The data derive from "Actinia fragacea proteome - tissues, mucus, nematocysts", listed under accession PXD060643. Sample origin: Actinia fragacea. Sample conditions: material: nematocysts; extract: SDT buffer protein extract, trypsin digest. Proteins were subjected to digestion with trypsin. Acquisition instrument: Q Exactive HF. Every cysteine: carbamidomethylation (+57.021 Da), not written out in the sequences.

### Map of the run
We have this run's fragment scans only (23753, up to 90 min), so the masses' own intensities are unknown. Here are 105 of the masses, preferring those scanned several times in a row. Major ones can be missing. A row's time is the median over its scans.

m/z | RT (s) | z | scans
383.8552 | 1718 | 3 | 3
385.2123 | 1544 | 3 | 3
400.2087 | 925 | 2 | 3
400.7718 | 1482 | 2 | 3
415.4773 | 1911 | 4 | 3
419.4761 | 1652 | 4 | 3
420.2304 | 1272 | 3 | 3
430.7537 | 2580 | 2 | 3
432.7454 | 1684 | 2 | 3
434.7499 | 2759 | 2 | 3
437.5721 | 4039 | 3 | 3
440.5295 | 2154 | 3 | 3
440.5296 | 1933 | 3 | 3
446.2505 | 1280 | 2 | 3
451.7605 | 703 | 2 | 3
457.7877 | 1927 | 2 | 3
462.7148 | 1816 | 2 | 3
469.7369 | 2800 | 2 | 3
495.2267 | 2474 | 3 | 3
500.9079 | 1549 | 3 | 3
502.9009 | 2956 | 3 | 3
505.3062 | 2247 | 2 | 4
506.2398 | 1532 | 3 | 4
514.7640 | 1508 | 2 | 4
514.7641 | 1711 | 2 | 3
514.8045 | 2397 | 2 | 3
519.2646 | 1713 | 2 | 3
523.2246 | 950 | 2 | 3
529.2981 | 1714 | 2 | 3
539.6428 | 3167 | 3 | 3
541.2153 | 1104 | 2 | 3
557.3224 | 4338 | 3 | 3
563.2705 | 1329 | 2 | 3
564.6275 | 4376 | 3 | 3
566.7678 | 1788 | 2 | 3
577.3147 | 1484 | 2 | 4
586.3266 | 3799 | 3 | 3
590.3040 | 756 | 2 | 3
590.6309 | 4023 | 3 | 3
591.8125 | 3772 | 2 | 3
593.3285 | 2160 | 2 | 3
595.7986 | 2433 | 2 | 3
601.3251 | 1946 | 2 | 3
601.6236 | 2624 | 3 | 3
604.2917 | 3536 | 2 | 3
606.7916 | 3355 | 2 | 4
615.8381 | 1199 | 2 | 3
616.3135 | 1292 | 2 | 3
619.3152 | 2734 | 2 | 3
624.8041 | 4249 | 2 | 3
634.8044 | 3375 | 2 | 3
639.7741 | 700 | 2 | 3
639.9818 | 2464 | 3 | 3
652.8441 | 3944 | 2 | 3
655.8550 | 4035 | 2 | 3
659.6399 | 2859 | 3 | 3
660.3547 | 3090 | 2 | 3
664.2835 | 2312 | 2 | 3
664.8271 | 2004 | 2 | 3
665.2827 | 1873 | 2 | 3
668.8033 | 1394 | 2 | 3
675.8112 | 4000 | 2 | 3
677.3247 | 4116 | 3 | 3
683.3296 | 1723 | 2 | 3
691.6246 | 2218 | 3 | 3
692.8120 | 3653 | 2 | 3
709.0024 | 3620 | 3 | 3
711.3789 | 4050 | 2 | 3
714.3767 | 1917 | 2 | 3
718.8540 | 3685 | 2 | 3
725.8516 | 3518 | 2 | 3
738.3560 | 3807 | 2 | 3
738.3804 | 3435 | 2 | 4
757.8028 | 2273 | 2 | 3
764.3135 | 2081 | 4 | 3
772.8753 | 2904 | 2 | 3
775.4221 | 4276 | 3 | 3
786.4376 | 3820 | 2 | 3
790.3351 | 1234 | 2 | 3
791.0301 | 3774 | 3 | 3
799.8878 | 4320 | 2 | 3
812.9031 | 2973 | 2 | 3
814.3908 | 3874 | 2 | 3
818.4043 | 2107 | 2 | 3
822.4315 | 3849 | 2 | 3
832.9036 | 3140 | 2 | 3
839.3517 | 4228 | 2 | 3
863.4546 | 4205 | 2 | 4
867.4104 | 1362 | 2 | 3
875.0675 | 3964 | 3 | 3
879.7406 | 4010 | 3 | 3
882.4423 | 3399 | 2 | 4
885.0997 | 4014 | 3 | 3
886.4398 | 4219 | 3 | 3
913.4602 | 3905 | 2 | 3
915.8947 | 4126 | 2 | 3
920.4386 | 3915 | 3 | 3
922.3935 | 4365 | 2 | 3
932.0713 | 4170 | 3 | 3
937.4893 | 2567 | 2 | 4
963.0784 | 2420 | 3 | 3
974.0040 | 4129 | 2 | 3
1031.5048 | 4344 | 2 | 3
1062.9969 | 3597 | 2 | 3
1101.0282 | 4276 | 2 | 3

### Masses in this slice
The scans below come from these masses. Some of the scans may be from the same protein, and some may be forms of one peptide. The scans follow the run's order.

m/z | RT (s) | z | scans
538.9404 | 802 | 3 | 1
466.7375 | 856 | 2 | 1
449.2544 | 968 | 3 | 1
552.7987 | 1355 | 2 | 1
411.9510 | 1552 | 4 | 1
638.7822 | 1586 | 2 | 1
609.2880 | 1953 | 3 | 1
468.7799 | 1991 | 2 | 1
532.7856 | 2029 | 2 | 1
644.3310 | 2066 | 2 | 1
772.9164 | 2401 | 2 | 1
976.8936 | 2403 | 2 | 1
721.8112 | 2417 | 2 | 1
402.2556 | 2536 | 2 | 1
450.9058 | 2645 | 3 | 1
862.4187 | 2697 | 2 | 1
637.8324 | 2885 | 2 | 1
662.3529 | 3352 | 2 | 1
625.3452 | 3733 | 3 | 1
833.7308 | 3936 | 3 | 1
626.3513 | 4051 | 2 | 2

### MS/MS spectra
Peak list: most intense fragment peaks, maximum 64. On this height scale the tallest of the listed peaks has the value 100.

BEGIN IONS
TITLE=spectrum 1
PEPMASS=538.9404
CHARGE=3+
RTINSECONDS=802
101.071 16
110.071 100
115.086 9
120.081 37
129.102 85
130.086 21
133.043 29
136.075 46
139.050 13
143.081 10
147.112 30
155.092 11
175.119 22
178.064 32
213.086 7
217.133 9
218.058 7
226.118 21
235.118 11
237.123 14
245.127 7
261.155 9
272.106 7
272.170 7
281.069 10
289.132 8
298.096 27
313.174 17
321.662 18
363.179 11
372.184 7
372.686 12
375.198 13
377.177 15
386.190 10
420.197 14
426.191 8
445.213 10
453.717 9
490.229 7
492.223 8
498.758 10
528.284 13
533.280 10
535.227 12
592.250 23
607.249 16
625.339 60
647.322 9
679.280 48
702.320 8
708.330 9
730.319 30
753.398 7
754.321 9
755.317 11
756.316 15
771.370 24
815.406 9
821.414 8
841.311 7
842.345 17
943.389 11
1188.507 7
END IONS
Peptide call: HPGAGINQSQPPQQR (near certain, 99%)
Peak annotations: 101.07 is immonium Q, 110.07 is immonium H, 175.12 is y1, 226.12 is int. PGA, 235.12 is b2, 313.17 is y5++, 363.18 is b4, 420.20 is b5, 528.28 is y4, 533.28 is b6, 625.34 is y5, 647.32 is b7, 753.40 is y6
Looks chimeric with: HCKPFTYSGCGGNK (3+), giving 147.11 is y1, 261.16 is y2, 298.10 is b2, 375.20 is y4, 426.19 is b3, 535.23 is y5, 592.25 is y6, 679.28 is y7, 842.35 is y8, 943.39 is y9

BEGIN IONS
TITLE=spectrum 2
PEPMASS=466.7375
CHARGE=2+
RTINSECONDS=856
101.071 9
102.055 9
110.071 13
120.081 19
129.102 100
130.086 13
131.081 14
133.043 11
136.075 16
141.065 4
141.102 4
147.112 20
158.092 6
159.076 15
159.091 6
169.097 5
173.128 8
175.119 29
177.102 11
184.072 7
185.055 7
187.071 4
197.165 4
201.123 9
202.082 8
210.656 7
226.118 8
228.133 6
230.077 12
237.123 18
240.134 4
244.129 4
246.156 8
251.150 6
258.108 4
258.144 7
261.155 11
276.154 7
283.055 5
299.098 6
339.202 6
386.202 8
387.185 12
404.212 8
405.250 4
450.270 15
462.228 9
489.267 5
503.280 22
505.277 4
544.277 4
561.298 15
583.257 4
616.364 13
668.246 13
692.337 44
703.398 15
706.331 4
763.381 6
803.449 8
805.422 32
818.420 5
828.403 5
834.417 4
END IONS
Peptide call: NDSLVQEK (near certain, 99%)
Peak annotations: 101.07 is immonium Q, 102.06 is immonium E, 129.10 is y1-H2O, 130.09 is y1-NH3, 147.11 is y1, 202.08 is a2, 230.08 is b2, 258.14 is y2-H2O, 276.15 is y2, 299.10 is b3-H2O, 386.20 is y3-H2O, 387.19 is y3-NH3, 404.21 is y3, 503.28 is y4, 616.36 is y5, 703.40 is y6, 818.42 is y7
Looks chimeric with: KLMVSEAR (2+), giving 175.12 is y1, 246.16 is y2, 462.23 is y4, 561.30 is y5, 692.34 is y6, 805.42 is y7

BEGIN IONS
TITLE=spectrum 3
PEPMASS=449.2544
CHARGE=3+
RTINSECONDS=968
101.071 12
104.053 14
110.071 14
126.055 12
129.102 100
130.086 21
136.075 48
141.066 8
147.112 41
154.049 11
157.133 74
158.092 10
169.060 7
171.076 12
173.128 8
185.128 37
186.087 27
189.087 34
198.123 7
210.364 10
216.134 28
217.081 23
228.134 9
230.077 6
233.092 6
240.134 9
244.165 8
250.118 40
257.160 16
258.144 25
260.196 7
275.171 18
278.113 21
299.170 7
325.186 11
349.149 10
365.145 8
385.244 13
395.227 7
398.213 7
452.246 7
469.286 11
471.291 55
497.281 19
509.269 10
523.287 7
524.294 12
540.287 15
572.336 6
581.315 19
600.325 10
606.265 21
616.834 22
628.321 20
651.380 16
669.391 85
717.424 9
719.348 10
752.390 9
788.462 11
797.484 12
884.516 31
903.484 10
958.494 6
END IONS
Peptide call: LANYSKPTPVQK (near certain, 99%)
Peak annotations: 101.07 is immonium Q, 129.10 is y1-H2O, 130.09 is y1-NH3, 136.08 is immonium Y, 147.11 is y1, 157.13 is a2, 158.09 is int. AN-CO, 185.13 is b2, 186.09 is int. AN, 198.12 is int. SK-H2O, 216.13 is int. SK, 228.13 is int. VQ, 250.12 is int. NY-CO, 257.16 is y2-H2O, 258.14 is y2-NH3, 275.17 is y2, 278.11 is int. NY, 299.17 is b3, 325.19 is int. PVQ, 349.15 is int. ANY, 365.15 is int. NYS, 395.23 is int. PTPV, 471.29 is y4, 523.29 is int. PTPVQ, 524.29 is y9++, 572.34 is y5, 581.32 is y10++, 600.33 is b11++, 616.83 is y11++, 651.38 is y6-H2O, 669.39 is y6, 797.48 is y7, 884.52 is y8

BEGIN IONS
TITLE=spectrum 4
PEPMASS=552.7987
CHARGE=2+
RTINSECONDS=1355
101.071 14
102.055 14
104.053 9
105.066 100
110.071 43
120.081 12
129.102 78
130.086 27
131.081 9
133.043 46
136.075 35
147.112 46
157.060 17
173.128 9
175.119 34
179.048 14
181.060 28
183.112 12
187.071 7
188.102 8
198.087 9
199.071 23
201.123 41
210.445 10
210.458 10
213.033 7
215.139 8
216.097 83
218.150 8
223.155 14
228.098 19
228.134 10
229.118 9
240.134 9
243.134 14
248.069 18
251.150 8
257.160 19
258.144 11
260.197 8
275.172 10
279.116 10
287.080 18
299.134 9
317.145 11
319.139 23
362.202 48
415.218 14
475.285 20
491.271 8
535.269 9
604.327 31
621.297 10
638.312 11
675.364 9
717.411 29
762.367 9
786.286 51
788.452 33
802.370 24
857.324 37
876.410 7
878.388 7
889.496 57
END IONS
Peptide call: SQTALEISQK (near certain, 99%)
Peak annotations: 101.07 is immonium Q, 102.06 is immonium E, 129.10 is y1-H2O, 130.09 is y1-NH3, 147.11 is y1, 188.10 is a2, 198.09 is b2-H2O, 199.07 is b2-NH3, 216.10 is b2, 257.16 is y2-H2O, 258.14 is y2-NH3, 275.17 is y2, 299.13 is b3-H2O, 317.15 is b3, 362.20 is y3, 415.22 is int. TALE, 475.29 is y4, 604.33 is y5, 717.41 is y6, 788.45 is y7, 889.50 is y8

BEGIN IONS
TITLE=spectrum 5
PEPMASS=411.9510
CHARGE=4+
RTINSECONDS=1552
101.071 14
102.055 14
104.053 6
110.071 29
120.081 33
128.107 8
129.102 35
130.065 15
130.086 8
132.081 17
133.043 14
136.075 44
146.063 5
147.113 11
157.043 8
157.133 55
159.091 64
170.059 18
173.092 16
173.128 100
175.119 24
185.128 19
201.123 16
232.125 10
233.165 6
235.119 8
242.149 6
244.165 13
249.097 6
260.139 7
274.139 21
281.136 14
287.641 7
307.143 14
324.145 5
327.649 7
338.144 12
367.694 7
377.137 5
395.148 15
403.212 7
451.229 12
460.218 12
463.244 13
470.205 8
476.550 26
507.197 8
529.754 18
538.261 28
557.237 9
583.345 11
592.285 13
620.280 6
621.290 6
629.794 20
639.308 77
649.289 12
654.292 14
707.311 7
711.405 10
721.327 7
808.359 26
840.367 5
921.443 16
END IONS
Peptide call: TVWAEHLSEECKR (near certain, 99%)
Peak annotations: 102.06 is immonium E, 110.07 is immonium H, 133.04 is immonium C(cam), 159.09 is immonium W, 173.13 is a2, 175.12 is y1, 201.12 is b2, 232.13 is y3++, 287.64 is y4-H2O++, 338.14 is int. AEH, 451.23 is int. AEHL, 463.24 is y3, 529.75 is y8++, 592.29 is y4, 629.79 is y10++, 721.33 is y5, 808.36 is y6, 921.44 is y7

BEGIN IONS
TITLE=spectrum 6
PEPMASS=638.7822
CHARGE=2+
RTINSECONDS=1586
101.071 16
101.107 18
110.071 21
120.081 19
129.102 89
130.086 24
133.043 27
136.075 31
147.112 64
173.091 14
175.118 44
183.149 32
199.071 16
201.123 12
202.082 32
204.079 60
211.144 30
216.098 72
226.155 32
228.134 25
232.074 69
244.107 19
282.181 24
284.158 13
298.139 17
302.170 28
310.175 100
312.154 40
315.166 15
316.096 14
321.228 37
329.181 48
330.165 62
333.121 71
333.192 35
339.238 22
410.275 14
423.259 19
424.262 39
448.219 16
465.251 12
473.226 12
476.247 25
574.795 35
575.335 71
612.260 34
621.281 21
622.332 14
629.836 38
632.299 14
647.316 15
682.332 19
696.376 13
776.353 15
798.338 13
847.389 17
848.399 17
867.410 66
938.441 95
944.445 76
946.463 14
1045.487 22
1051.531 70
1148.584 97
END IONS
Peptide call: CATPAEAQDWK (near certain, 99%)
Peak annotations: 101.07 is immonium Q, 101.11 is immonium K, 129.10 is y1-H2O, 130.09 is y1-NH3, 133.04 is a1, 147.11 is y1, 204.08 is a2, 232.07 is b2, 298.14 is int. PAE, 333.12 is b3, 333.19 is y2, 448.22 is y3, 612.26 is int. PAEAQD, 647.32 is y5, 776.35 is y6, 847.39 is y7, 848.40 is y7 M+1, 944.45 is y8, 1045.49 is y9

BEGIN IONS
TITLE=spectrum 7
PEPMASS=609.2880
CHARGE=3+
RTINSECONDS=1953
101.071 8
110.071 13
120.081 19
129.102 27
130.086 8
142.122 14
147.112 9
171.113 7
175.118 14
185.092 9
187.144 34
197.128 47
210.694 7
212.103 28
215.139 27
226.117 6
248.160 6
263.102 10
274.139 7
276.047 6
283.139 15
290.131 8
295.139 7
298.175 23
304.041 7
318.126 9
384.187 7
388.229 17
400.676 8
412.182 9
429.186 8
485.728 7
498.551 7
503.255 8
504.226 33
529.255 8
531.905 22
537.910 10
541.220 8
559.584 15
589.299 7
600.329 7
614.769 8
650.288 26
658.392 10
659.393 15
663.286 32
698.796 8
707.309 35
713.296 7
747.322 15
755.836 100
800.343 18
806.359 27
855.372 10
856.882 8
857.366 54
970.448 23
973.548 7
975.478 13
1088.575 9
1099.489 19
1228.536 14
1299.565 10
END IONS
Peptide call: ITTPNAEELGHCDNVR (near certain, 99%)
Peak annotations: 110.07 is immonium H, 171.11 is int. LG, 175.12 is y1, 187.14 is a2, 197.13 is b2-H2O, 212.10 is int. PN, 215.14 is b2, 283.14 is int. PNA, 298.18 is b3-H2O, 384.19 is int. TPNA, 388.23 is y3, 400.68 is y6++, 412.18 is int. PNAE, 429.19 is y7++, 485.73 is y8++, 503.26 is y4, 504.23 is y13+++, 537.91 is y14+++, 541.22 is int. PNAEE, 614.77 is y10++, 650.29 is y11++, 663.29 is y5, 698.80 is y12-NH3++, 707.31 is y12++, 747.32 is y13-NH3++, 755.84 is y13++, 800.34 is y6, 806.36 is y14++, 856.88 is y15++, 857.37 is y7, 970.45 is y8, 1099.49 is y9, 1228.54 is y10, 1299.57 is y11

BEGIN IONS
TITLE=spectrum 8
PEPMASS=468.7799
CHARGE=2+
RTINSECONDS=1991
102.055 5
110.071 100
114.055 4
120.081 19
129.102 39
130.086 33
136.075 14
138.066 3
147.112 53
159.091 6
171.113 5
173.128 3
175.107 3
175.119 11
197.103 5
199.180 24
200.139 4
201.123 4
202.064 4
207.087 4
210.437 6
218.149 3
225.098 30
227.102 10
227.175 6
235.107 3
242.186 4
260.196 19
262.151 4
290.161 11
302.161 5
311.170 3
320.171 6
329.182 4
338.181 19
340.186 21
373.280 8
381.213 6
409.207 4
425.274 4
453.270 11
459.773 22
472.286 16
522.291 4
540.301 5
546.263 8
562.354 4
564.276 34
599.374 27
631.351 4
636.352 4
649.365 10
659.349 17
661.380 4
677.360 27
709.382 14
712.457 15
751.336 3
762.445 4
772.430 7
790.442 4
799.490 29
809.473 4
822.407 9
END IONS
Peptide call: HTPLDLLK (very likely, 90%)
Peak annotations: 110.07 is immonium H, 129.10 is y1-H2O, 130.09 is y1-NH3, 147.11 is y1, 199.18 is int. LL-CO, 227.18 is int. LL, 242.19 is y2-H2O, 260.20 is y2, 373.28 is y3, 459.77 is parent-H2O++, 546.26 is b5-H2O, 564.28 is b5, 649.37 is a6, 659.35 is b6-H2O, 677.36 is b6, 762.45 is a7, 772.43 is b7-H2O, 790.44 is b7, 799.49 is y7

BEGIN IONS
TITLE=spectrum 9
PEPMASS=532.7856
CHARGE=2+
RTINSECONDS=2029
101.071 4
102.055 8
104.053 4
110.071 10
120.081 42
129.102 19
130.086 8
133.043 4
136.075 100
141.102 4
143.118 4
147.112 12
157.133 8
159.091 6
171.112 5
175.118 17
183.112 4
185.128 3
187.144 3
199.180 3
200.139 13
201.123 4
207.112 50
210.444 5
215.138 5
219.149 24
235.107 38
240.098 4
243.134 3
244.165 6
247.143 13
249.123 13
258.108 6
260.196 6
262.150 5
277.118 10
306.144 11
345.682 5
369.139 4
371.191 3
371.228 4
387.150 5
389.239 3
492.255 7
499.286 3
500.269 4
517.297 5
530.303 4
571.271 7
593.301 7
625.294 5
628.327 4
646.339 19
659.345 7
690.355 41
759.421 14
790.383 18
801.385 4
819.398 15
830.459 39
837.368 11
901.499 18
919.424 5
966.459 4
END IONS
Peptide call: YAAIEQELK (near certain, 99%)
Peak annotations: 101.07 is immonium Q, 102.06 is immonium E, 129.10 is y1-H2O, 130.09 is y1-NH3, 136.08 is immonium Y, 147.11 is y1, 157.13 is int. AI-CO, 185.13 is int. AI, 207.11 is a2, 215.14 is int. IE-CO, 235.11 is b2, 240.10 is int. EQ-H2O, 243.13 is int. IE, 258.11 is int. EQ, 260.20 is y2, 306.14 is b3, 369.14 is int. EQE-H2O, 371.19 is int. IEQ, 371.23 is y3-H2O, 387.15 is int. EQE, 389.24 is y3, 499.29 is y4-H2O, 500.27 is y4-NH3, 517.30 is y4, 628.33 is y5-H2O, 646.34 is y5, 759.42 is y6, 830.46 is y7, 901.50 is y8

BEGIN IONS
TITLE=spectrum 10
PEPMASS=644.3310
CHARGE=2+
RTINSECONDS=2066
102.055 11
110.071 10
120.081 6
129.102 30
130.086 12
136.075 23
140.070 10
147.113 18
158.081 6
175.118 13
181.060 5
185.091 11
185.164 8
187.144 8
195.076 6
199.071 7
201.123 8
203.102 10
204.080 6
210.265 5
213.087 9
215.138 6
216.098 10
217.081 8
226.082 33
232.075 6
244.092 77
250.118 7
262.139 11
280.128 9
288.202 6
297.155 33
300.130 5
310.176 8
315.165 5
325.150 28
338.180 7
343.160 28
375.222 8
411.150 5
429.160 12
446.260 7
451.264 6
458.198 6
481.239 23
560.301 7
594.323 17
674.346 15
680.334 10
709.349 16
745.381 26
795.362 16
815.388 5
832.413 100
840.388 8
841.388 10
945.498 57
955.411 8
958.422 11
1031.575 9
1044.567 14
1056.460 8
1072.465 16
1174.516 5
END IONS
Peptide call: ENVLSANNALDK (near certain, 99%)
Peak annotations: 102.06 is a1, 129.10 is y1-H2O, 130.09 is y1-NH3, 147.11 is y1, 201.12 is int. LS, 216.10 is a2, 226.08 is b2-H2O, 244.09 is b2, 262.14 is y2, 300.13 is int. ANN, 315.17 is a3, 325.15 is b3-H2O, 343.16 is b3, 375.22 is y3, 446.26 is y4, 560.30 is y5, 674.35 is y6, 745.38 is y7, 815.39 is y8-NH3, 832.41 is y8, 945.50 is y9, 1044.57 is y10

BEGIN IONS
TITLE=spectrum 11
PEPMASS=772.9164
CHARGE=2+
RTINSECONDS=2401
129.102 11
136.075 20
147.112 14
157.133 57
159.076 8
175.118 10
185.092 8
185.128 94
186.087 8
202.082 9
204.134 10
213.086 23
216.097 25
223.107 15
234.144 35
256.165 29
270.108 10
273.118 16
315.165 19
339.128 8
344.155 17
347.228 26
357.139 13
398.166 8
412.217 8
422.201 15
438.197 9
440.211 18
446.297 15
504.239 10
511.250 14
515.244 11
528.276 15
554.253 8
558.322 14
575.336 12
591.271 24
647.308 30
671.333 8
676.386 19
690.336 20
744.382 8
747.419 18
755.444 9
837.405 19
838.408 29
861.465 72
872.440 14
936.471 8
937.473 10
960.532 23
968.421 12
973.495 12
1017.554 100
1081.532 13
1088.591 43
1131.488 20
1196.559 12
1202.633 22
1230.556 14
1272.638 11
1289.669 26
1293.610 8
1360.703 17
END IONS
Peptide call: ALASNAGVNATEVISK (near certain, 99%)
Peak annotations: 129.10 is y1-H2O, 147.11 is y1, 157.13 is a2, 159.08 is int. AS, 185.13 is b2, 186.09 is int. NA, 202.08 is int. SN, 234.14 is y2, 256.17 is b3, 273.12 is int. ASN, 344.16 is int. ASNA, 347.23 is y3, 440.21 is b5-NH3, 446.30 is y4, 511.25 is b6-NH3, 528.28 is b6, 575.34 is y5, 676.39 is y6, 747.42 is y7, 861.47 is y8, 960.53 is y9, 1017.55 is y10, 1081.53 is b12-H2O, 1088.59 is y11, 1202.63 is y12, 1272.64 is y13-NH3, 1289.67 is y13, 1360.70 is y14
Looks chimeric with: YSPDGSVFVSGGADGK (2+), giving 204.13 is y2, 504.24 is y6, 591.27 is y7, 690.34 is y8, 837.41 is y9, 936.47 is y10

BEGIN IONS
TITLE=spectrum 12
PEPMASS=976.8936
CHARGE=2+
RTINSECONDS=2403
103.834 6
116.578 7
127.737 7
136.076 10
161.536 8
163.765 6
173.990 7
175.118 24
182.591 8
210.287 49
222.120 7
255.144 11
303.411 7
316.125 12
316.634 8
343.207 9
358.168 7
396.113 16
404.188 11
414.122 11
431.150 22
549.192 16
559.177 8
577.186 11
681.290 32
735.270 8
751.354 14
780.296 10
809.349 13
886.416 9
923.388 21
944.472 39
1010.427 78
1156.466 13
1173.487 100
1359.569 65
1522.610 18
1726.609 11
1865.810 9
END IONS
Peptide call: SGGNDYWYSNQGGYNDR (near certain, 99%)
Peak annotations: 136.08 is immonium Y, 175.12 is y1, 316.13 is b4, 404.19 is y3, 414.12 is b5-NH3, 431.15 is b5, 577.19 is b6-NH3, 681.29 is y6, 780.30 is b7, 809.35 is y7, 923.39 is y8, 1010.43 is y9, 1156.47 is y10-NH3, 1173.49 is y10, 1359.57 is y11, 1522.61 is y12

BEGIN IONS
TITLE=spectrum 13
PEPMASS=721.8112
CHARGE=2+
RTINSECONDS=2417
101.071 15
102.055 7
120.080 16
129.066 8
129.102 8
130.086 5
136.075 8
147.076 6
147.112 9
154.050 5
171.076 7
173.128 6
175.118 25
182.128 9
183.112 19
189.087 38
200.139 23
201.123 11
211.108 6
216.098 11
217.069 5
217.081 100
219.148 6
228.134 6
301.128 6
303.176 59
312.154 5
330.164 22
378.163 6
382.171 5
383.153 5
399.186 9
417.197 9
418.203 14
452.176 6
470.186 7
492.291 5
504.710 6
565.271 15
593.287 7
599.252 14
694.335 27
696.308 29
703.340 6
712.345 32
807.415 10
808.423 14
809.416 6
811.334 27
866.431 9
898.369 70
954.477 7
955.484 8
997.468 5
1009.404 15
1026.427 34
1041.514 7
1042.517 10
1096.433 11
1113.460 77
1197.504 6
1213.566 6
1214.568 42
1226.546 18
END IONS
Peptide call: SELSQSDMFDQR (near certain, 99%)
Peak annotations: 101.07 is immonium Q, 102.06 is immonium E, 120.08 is immonium F, 173.13 is int. LS-CO, 175.12 is y1, 183.11 is int. LS-H2O, 189.09 is a2, 201.12 is int. LS, 216.10 is int. SQ, 217.08 is b2, 303.18 is y2, 312.15 is b3-H2O, 330.16 is b3, 399.19 is b4-H2O, 417.20 is b4, 418.20 is y3, 504.71 is y8-H2O++, 565.27 is y4, 696.31 is y5, 811.33 is y6, 898.37 is y7, 1009.40 is y8-NH3, 1026.43 is y8, 1096.43 is y9-NH3, 1113.46 is y9, 1226.55 is y10
Looks chimeric with: QVGDSFITTETSR (2+), giving 228.13 is b2, 593.29 is y5, 694.34 is y6, 807.42 is y7, 1041.51 is y9, 1213.57 is y11

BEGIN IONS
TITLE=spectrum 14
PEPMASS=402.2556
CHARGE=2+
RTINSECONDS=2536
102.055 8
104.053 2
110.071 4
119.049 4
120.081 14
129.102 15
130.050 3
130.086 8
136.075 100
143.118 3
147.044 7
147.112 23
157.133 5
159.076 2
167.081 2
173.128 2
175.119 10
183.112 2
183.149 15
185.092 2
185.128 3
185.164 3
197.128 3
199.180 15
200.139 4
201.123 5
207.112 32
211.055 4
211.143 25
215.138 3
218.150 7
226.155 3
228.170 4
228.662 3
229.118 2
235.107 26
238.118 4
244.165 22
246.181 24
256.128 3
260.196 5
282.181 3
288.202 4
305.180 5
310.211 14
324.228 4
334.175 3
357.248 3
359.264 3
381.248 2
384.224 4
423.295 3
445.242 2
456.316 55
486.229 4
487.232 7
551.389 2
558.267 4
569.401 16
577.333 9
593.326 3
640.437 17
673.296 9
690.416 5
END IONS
Peptide call: YAIPIVK (near certain, 99%)
Peak annotations: 129.10 is y1-H2O, 130.09 is y1-NH3, 136.08 is immonium Y, 147.11 is y1, 157.13 is int. AI-CO, 183.15 is int. IP-CO, 185.13 is int. AI, 207.11 is a2, 211.14 is int. IP, 228.17 is y2-H2O, 228.66 is y4++, 235.11 is b2, 246.18 is y2, 282.18 is int. AIP, 310.21 is int. PIV, 324.23 is int. IPI, 359.26 is y3, 423.30 is int. IPIV, 445.24 is b4, 456.32 is y4, 569.40 is y5, 640.44 is y6

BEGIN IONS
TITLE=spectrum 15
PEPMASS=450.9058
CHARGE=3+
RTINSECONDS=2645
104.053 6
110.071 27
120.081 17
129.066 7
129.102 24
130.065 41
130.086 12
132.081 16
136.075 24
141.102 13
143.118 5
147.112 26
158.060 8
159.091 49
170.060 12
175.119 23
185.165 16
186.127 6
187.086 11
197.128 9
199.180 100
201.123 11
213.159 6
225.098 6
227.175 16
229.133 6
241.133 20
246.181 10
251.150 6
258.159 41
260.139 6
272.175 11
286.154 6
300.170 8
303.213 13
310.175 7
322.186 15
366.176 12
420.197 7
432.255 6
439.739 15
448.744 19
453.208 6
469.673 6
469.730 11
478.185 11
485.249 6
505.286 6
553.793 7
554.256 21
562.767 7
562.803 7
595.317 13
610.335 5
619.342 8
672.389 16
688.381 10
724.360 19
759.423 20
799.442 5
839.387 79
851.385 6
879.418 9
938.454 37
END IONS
Peptide call: IIWVDEYEKR (near certain, 99%)
Peak annotations: 136.08 is immonium Y, 159.09 is immonium W, 175.12 is y1, 199.18 is a2, 227.18 is b2, 258.16 is int. WV-CO, 272.18 is int. IW-CO, 286.15 is int. WV, 300.17 is int. IW, 303.21 is y2, 420.20 is y6++, 432.26 is y3, 469.73 is y7++, 554.26 is y8-NH3++, 562.77 is y8++, 595.32 is y4, 724.36 is y5, 839.39 is y6, 938.45 is y7

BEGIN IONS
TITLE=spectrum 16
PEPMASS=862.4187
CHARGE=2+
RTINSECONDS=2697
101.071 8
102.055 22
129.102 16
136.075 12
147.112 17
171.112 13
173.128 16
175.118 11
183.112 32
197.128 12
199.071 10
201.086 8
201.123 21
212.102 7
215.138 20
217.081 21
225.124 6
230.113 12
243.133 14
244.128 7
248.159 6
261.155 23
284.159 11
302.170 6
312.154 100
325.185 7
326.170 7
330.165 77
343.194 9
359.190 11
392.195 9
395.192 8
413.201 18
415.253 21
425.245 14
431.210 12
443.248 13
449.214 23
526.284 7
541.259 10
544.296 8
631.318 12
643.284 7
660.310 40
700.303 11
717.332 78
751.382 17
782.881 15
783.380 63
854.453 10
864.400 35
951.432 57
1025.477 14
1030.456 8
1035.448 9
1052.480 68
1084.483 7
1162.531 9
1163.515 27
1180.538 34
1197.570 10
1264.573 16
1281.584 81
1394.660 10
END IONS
Peptide call: LSEITQTSFGPNGMNK (near certain, 99%)
Peak annotations: 101.07 is immonium Q, 102.06 is immonium E, 129.10 is y1-H2O, 147.11 is y1, 173.13 is a2, 183.11 is b2-H2O, 197.13 is int. IT-H2O, 199.07 is int. SE-H2O, 201.12 is b2, 212.10 is int. PN, 215.14 is int. IT, 217.08 is int. SE, 225.12 is int. EI-H2O, 230.11 is int. TQ, 243.13 is int. EI, 244.13 is y2-NH3, 261.16 is y2, 302.17 is a3, 312.15 is b3-H2O, 325.19 is int. ITQ-H2O, 330.17 is b3, 343.19 is int. ITQ, 392.20 is y3, 415.25 is a4, 431.21 is int. SEIT, 443.25 is b4, 449.21 is y4, 526.28 is b5-H2O, 544.30 is b5, 643.28 is y6-NH3, 660.31 is y6, 700.30 is y7-NH3, 717.33 is y7, 864.40 is y8, 951.43 is y9, 1035.45 is y10-NH3, 1052.48 is y10, 1162.53 is y11-H2O, 1163.52 is y11-NH3, 1180.54 is y11, 1281.58 is y12, 1394.66 is y13

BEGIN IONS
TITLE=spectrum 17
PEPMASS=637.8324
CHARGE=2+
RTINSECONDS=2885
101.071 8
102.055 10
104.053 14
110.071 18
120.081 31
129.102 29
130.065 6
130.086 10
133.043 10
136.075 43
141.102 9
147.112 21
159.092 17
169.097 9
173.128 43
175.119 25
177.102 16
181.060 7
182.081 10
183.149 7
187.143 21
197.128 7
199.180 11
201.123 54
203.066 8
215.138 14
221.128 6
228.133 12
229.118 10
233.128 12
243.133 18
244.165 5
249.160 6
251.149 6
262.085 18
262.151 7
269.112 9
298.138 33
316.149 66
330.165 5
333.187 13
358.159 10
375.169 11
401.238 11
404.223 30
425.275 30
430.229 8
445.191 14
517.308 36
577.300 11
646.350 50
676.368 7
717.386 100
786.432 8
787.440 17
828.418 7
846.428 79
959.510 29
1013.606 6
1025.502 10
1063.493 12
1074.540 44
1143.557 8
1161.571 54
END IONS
Peptide call: ISDLEAELAASR (near certain, 99%)
Peak annotations: 102.06 is immonium E, 173.13 is a2, 175.12 is y1, 201.12 is b2, 203.07 is int. SD, 215.14 is int. LE-CO, 229.12 is int. DL, 243.13 is int. LE, 262.15 is y2, 298.14 is b3-H2O, 316.15 is b3, 333.19 is y3, 358.16 is int. DLE, 404.22 is y4, 445.19 is int. SDLE, 517.31 is y5, 646.35 is y6, 717.39 is y7, 828.42 is y8-H2O, 846.43 is y8, 959.51 is y9, 1074.54 is y10, 1143.56 is y11-H2O, 1161.57 is y11

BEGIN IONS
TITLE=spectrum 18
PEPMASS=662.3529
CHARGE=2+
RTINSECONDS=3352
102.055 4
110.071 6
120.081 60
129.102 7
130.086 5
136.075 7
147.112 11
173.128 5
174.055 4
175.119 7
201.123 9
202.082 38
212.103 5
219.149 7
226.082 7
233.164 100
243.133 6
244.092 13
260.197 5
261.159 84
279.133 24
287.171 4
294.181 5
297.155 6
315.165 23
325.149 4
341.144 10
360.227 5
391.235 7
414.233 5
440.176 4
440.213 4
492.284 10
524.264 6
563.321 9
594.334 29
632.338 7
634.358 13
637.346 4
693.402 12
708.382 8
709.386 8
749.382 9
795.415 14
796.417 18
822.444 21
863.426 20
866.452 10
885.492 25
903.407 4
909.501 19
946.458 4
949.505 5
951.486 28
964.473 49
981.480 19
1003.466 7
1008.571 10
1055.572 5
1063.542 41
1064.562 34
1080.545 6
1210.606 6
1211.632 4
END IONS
Peptide call: LFVTNDAATMLK (near certain, 99%)
Peak annotations: 120.08 is immonium F, 129.10 is y1-H2O, 130.09 is y1-NH3, 147.11 is y1, 173.13 is int. VT-CO, 201.12 is int. VT, 233.16 is a2, 260.20 is y2, 261.16 is b2, 297.16 is int. VTN-H2O, 315.17 is int. VTN, 360.23 is b3, 391.24 is y3, 492.28 is y4, 563.32 is y5, 634.36 is y6, 749.38 is y7, 863.43 is y8, 946.46 is y9-H2O, 964.47 is y9, 1063.54 is y10, 1210.61 is y11
Looks chimeric with: LFIEEVPRPQP (2+), giving 594.33 is y5, 693.40 is y6, 822.44 is y7, 951.49 is y8, 1211.63 is y10

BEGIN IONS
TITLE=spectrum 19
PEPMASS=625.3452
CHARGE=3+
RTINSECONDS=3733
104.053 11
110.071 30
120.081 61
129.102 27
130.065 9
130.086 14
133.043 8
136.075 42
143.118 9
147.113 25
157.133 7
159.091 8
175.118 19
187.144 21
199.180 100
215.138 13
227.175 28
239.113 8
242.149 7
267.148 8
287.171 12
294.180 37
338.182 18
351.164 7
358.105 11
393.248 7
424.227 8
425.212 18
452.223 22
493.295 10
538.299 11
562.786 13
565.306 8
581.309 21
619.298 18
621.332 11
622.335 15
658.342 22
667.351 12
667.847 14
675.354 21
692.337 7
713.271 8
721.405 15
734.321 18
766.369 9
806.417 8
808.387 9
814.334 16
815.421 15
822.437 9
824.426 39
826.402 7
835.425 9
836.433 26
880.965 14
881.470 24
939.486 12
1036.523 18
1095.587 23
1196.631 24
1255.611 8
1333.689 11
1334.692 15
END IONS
Peptide call: ILGSGIHTSSVLQGMVFK (near certain, 99%)
Peak annotations: 104.05 is immonium M, 110.07 is immonium H, 120.08 is immonium F, 129.10 is y1-H2O, 130.09 is y1-NH3, 147.11 is y1, 199.18 is a2, 227.18 is b2, 239.11 is int. HT, 242.15 is int. LQ, 294.18 is y2, 393.25 is y3, 581.31 is y5, 658.34 is y12-H2O++, 667.35 is y12++, 667.85 is y12++ M+1, 692.34 is y6-NH3, 815.42 is y16-H2O++, 824.43 is y16++, 880.97 is y17++, 881.47 is y17++ M+1, 1095.59 is y10, 1196.63 is y11, 1333.69 is y12, 1334.69 is y12 M+1

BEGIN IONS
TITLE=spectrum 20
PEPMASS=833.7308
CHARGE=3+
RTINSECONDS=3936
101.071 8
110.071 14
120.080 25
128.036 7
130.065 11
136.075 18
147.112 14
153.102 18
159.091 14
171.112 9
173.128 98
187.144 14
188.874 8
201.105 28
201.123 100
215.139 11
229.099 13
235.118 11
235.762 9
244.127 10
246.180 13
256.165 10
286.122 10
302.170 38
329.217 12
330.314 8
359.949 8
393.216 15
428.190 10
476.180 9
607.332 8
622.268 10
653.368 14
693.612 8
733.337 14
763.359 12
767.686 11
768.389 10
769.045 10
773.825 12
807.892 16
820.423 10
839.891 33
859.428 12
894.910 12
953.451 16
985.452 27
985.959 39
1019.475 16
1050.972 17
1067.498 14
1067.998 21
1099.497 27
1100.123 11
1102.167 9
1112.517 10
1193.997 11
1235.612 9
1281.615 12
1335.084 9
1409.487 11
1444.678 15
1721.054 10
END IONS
Peptide call: SITPM[+15.9949]GAFPHYGNVNEDFIM[+15.9949]VK (near certain, 98%)
Peak annotations: 110.07 is immonium H, 120.08 is immonium F, 136.08 is immonium Y, 147.11 is y1, 173.13 is a2, 187.14 is int. IT-CO, 201.12 is b2, 215.14 is int. IT, 235.12 is int. PH, 246.18 is y2, 302.17 is b3, 329.22 is y3-CH4SO, 393.22 is y3, 653.37 is y5, 733.34 is y19+++, 768.39 is y6, 807.89 is y14-CH4SO++, 839.89 is y14++, 1050.97 is y18++, 1067.50 is y19-CH4SO++, 1068.00 is y19-CH4SO++ M+1, 1099.50 is y19++, 1281.62 is y11, 1444.68 is y12

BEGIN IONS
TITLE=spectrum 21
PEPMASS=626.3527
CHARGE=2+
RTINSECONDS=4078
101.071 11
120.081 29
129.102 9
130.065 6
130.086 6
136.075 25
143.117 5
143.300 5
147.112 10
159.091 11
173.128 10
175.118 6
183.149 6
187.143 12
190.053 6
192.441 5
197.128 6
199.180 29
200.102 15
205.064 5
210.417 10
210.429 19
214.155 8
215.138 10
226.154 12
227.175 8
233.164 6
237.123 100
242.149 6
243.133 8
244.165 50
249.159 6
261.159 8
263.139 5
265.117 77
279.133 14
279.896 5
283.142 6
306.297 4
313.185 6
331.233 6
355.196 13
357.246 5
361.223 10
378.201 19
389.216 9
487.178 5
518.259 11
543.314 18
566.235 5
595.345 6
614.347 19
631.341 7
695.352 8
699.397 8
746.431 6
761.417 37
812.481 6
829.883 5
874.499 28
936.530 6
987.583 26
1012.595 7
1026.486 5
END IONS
Peptide call: TYIIFAGLEPK (near certain, 99%)
Peak annotations: 120.08 is immonium F, 129.10 is y1-H2O, 130.09 is y1-NH3, 136.08 is immonium Y, 147.11 is y1, 199.18 is int. II-CO, 215.14 is int. LE-CO, 226.15 is y2-H2O, 227.18 is int. II, 233.16 is int. IF-CO, 237.12 is a2, 242.15 is int. AGL, 243.13 is int. LE, 244.17 is y2, 261.16 is int. IF, 265.12 is b2, 355.20 is y3-H2O, 378.20 is b3, 389.22 is int. IFAG, 543.31 is y5, 614.35 is y6, 761.42 is y7, 874.50 is y8, 987.58 is y9

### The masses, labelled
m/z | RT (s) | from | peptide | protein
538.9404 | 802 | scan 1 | HPGAGINQSQPPQQR | RNA helicase (A0A6P8HGB7)
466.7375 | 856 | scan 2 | NDSLVQEK | Major antigen-like (A0A6P8IMP2)
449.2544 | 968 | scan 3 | LANYSKPTPVQK | RNA helicase (A0A6P8HGB7)
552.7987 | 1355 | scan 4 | SQTALEISQK | Major antigen-like (A0A6P8IMP2)
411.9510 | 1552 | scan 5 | TVWAEHLSEECKR | 60S ribosomal protein L3-like (A0A6P8HIE7)
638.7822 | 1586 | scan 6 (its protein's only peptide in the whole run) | CATPAEAQDWK | Uncharacterized protein LOC116306834 (A0A6P8J606) (rests on one peptide)
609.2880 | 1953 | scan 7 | ITTPNAEELGHCDNVR | T-complex protein 1 subunit theta (A0A6P8HB09)
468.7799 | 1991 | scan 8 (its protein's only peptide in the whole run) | HTPLDLLK | Organic cation transporter protein-like (A0A6P8H5N6) (rests on one peptide)
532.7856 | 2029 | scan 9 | YAAIEQELK | Major antigen-like (A0A6P8IMP2)
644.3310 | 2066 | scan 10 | ENVLSANNALDK | Major antigen-like (A0A6P8IMP2)
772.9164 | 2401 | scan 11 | ALASNAGVNATEVISK | T-complex protein 1 subunit theta (A0A6P8HB09)
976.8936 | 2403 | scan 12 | SGGNDYWYSNQGGYNDR | RNA helicase (A0A6P8HGB7)
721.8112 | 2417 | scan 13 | SELSQSDMFDQR | Eukaryotic peptide chain release factor subunit 1 (A0A6P8ITB5)
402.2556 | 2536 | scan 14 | YAIPIVK | RNA helicase (A0A6P8HGB7)
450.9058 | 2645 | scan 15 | IIWVDEYEKR | RNA helicase (A0A6P8HGB7)
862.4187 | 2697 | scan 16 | LSEITQTSFGPNGMNK | T-complex protein 1 subunit theta (A0A6P8HB09)
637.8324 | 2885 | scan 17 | ISDLEAELAASR | Major antigen-like (A0A6P8IMP2)
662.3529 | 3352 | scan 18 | LFVTNDAATMLK | T-complex protein 1 subunit theta (A0A6P8HB09)
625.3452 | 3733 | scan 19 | ILGSGIHTSSVLQGMVFK | T-complex protein 1 subunit theta (A0A6P8HB09)
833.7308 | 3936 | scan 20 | SITPM[+15.9949]GAFPHYGNVNEDFIM[+15.9949]VK | 60S ribosomal protein L3-like (A0A6P8HIE7)
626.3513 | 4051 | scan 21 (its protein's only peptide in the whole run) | TYIIFAGLEPK | Supervillin-like isoform X1 (A0A6P8H731) (rests on one peptide)

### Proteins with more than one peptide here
- Scans 1, 3, 12, 14 and 15: 5 peptides of RNA helicase (LOC116291799, A0A6P8HGB7, Actinia tenebrosa). These scans cover residues 28-42, 118-134, 205-223 and 423-432 of its 654 residues.
- Scans 2, 4, 9, 10 and 17: 5 peptides of Major antigen-like (LOC116302483, A0A6P8IMP2, Actinia tenebrosa). These scans cover residues 336-345, 417-428, 1041-1048, 1755-1766 and 2148-2156 of its 3012 residues.
- Scans 5 and 20: 2 peptides of 60S ribosomal protein L3-like (LOC116289539, A0A6P8HIE7, Actinia tenebrosa). These scans cover residues 104-116 and 314-335 of its 406 residues.
- Scans 7, 11, 16, 18 and 19: 5 peptides of T-complex protein 1 subunit theta (LOC116290694, A0A6P8HB09, Actinia tenebrosa). These scans cover residues 38-53, 62-73, 206-223, 335-350 and 450-465 of its 543 residues.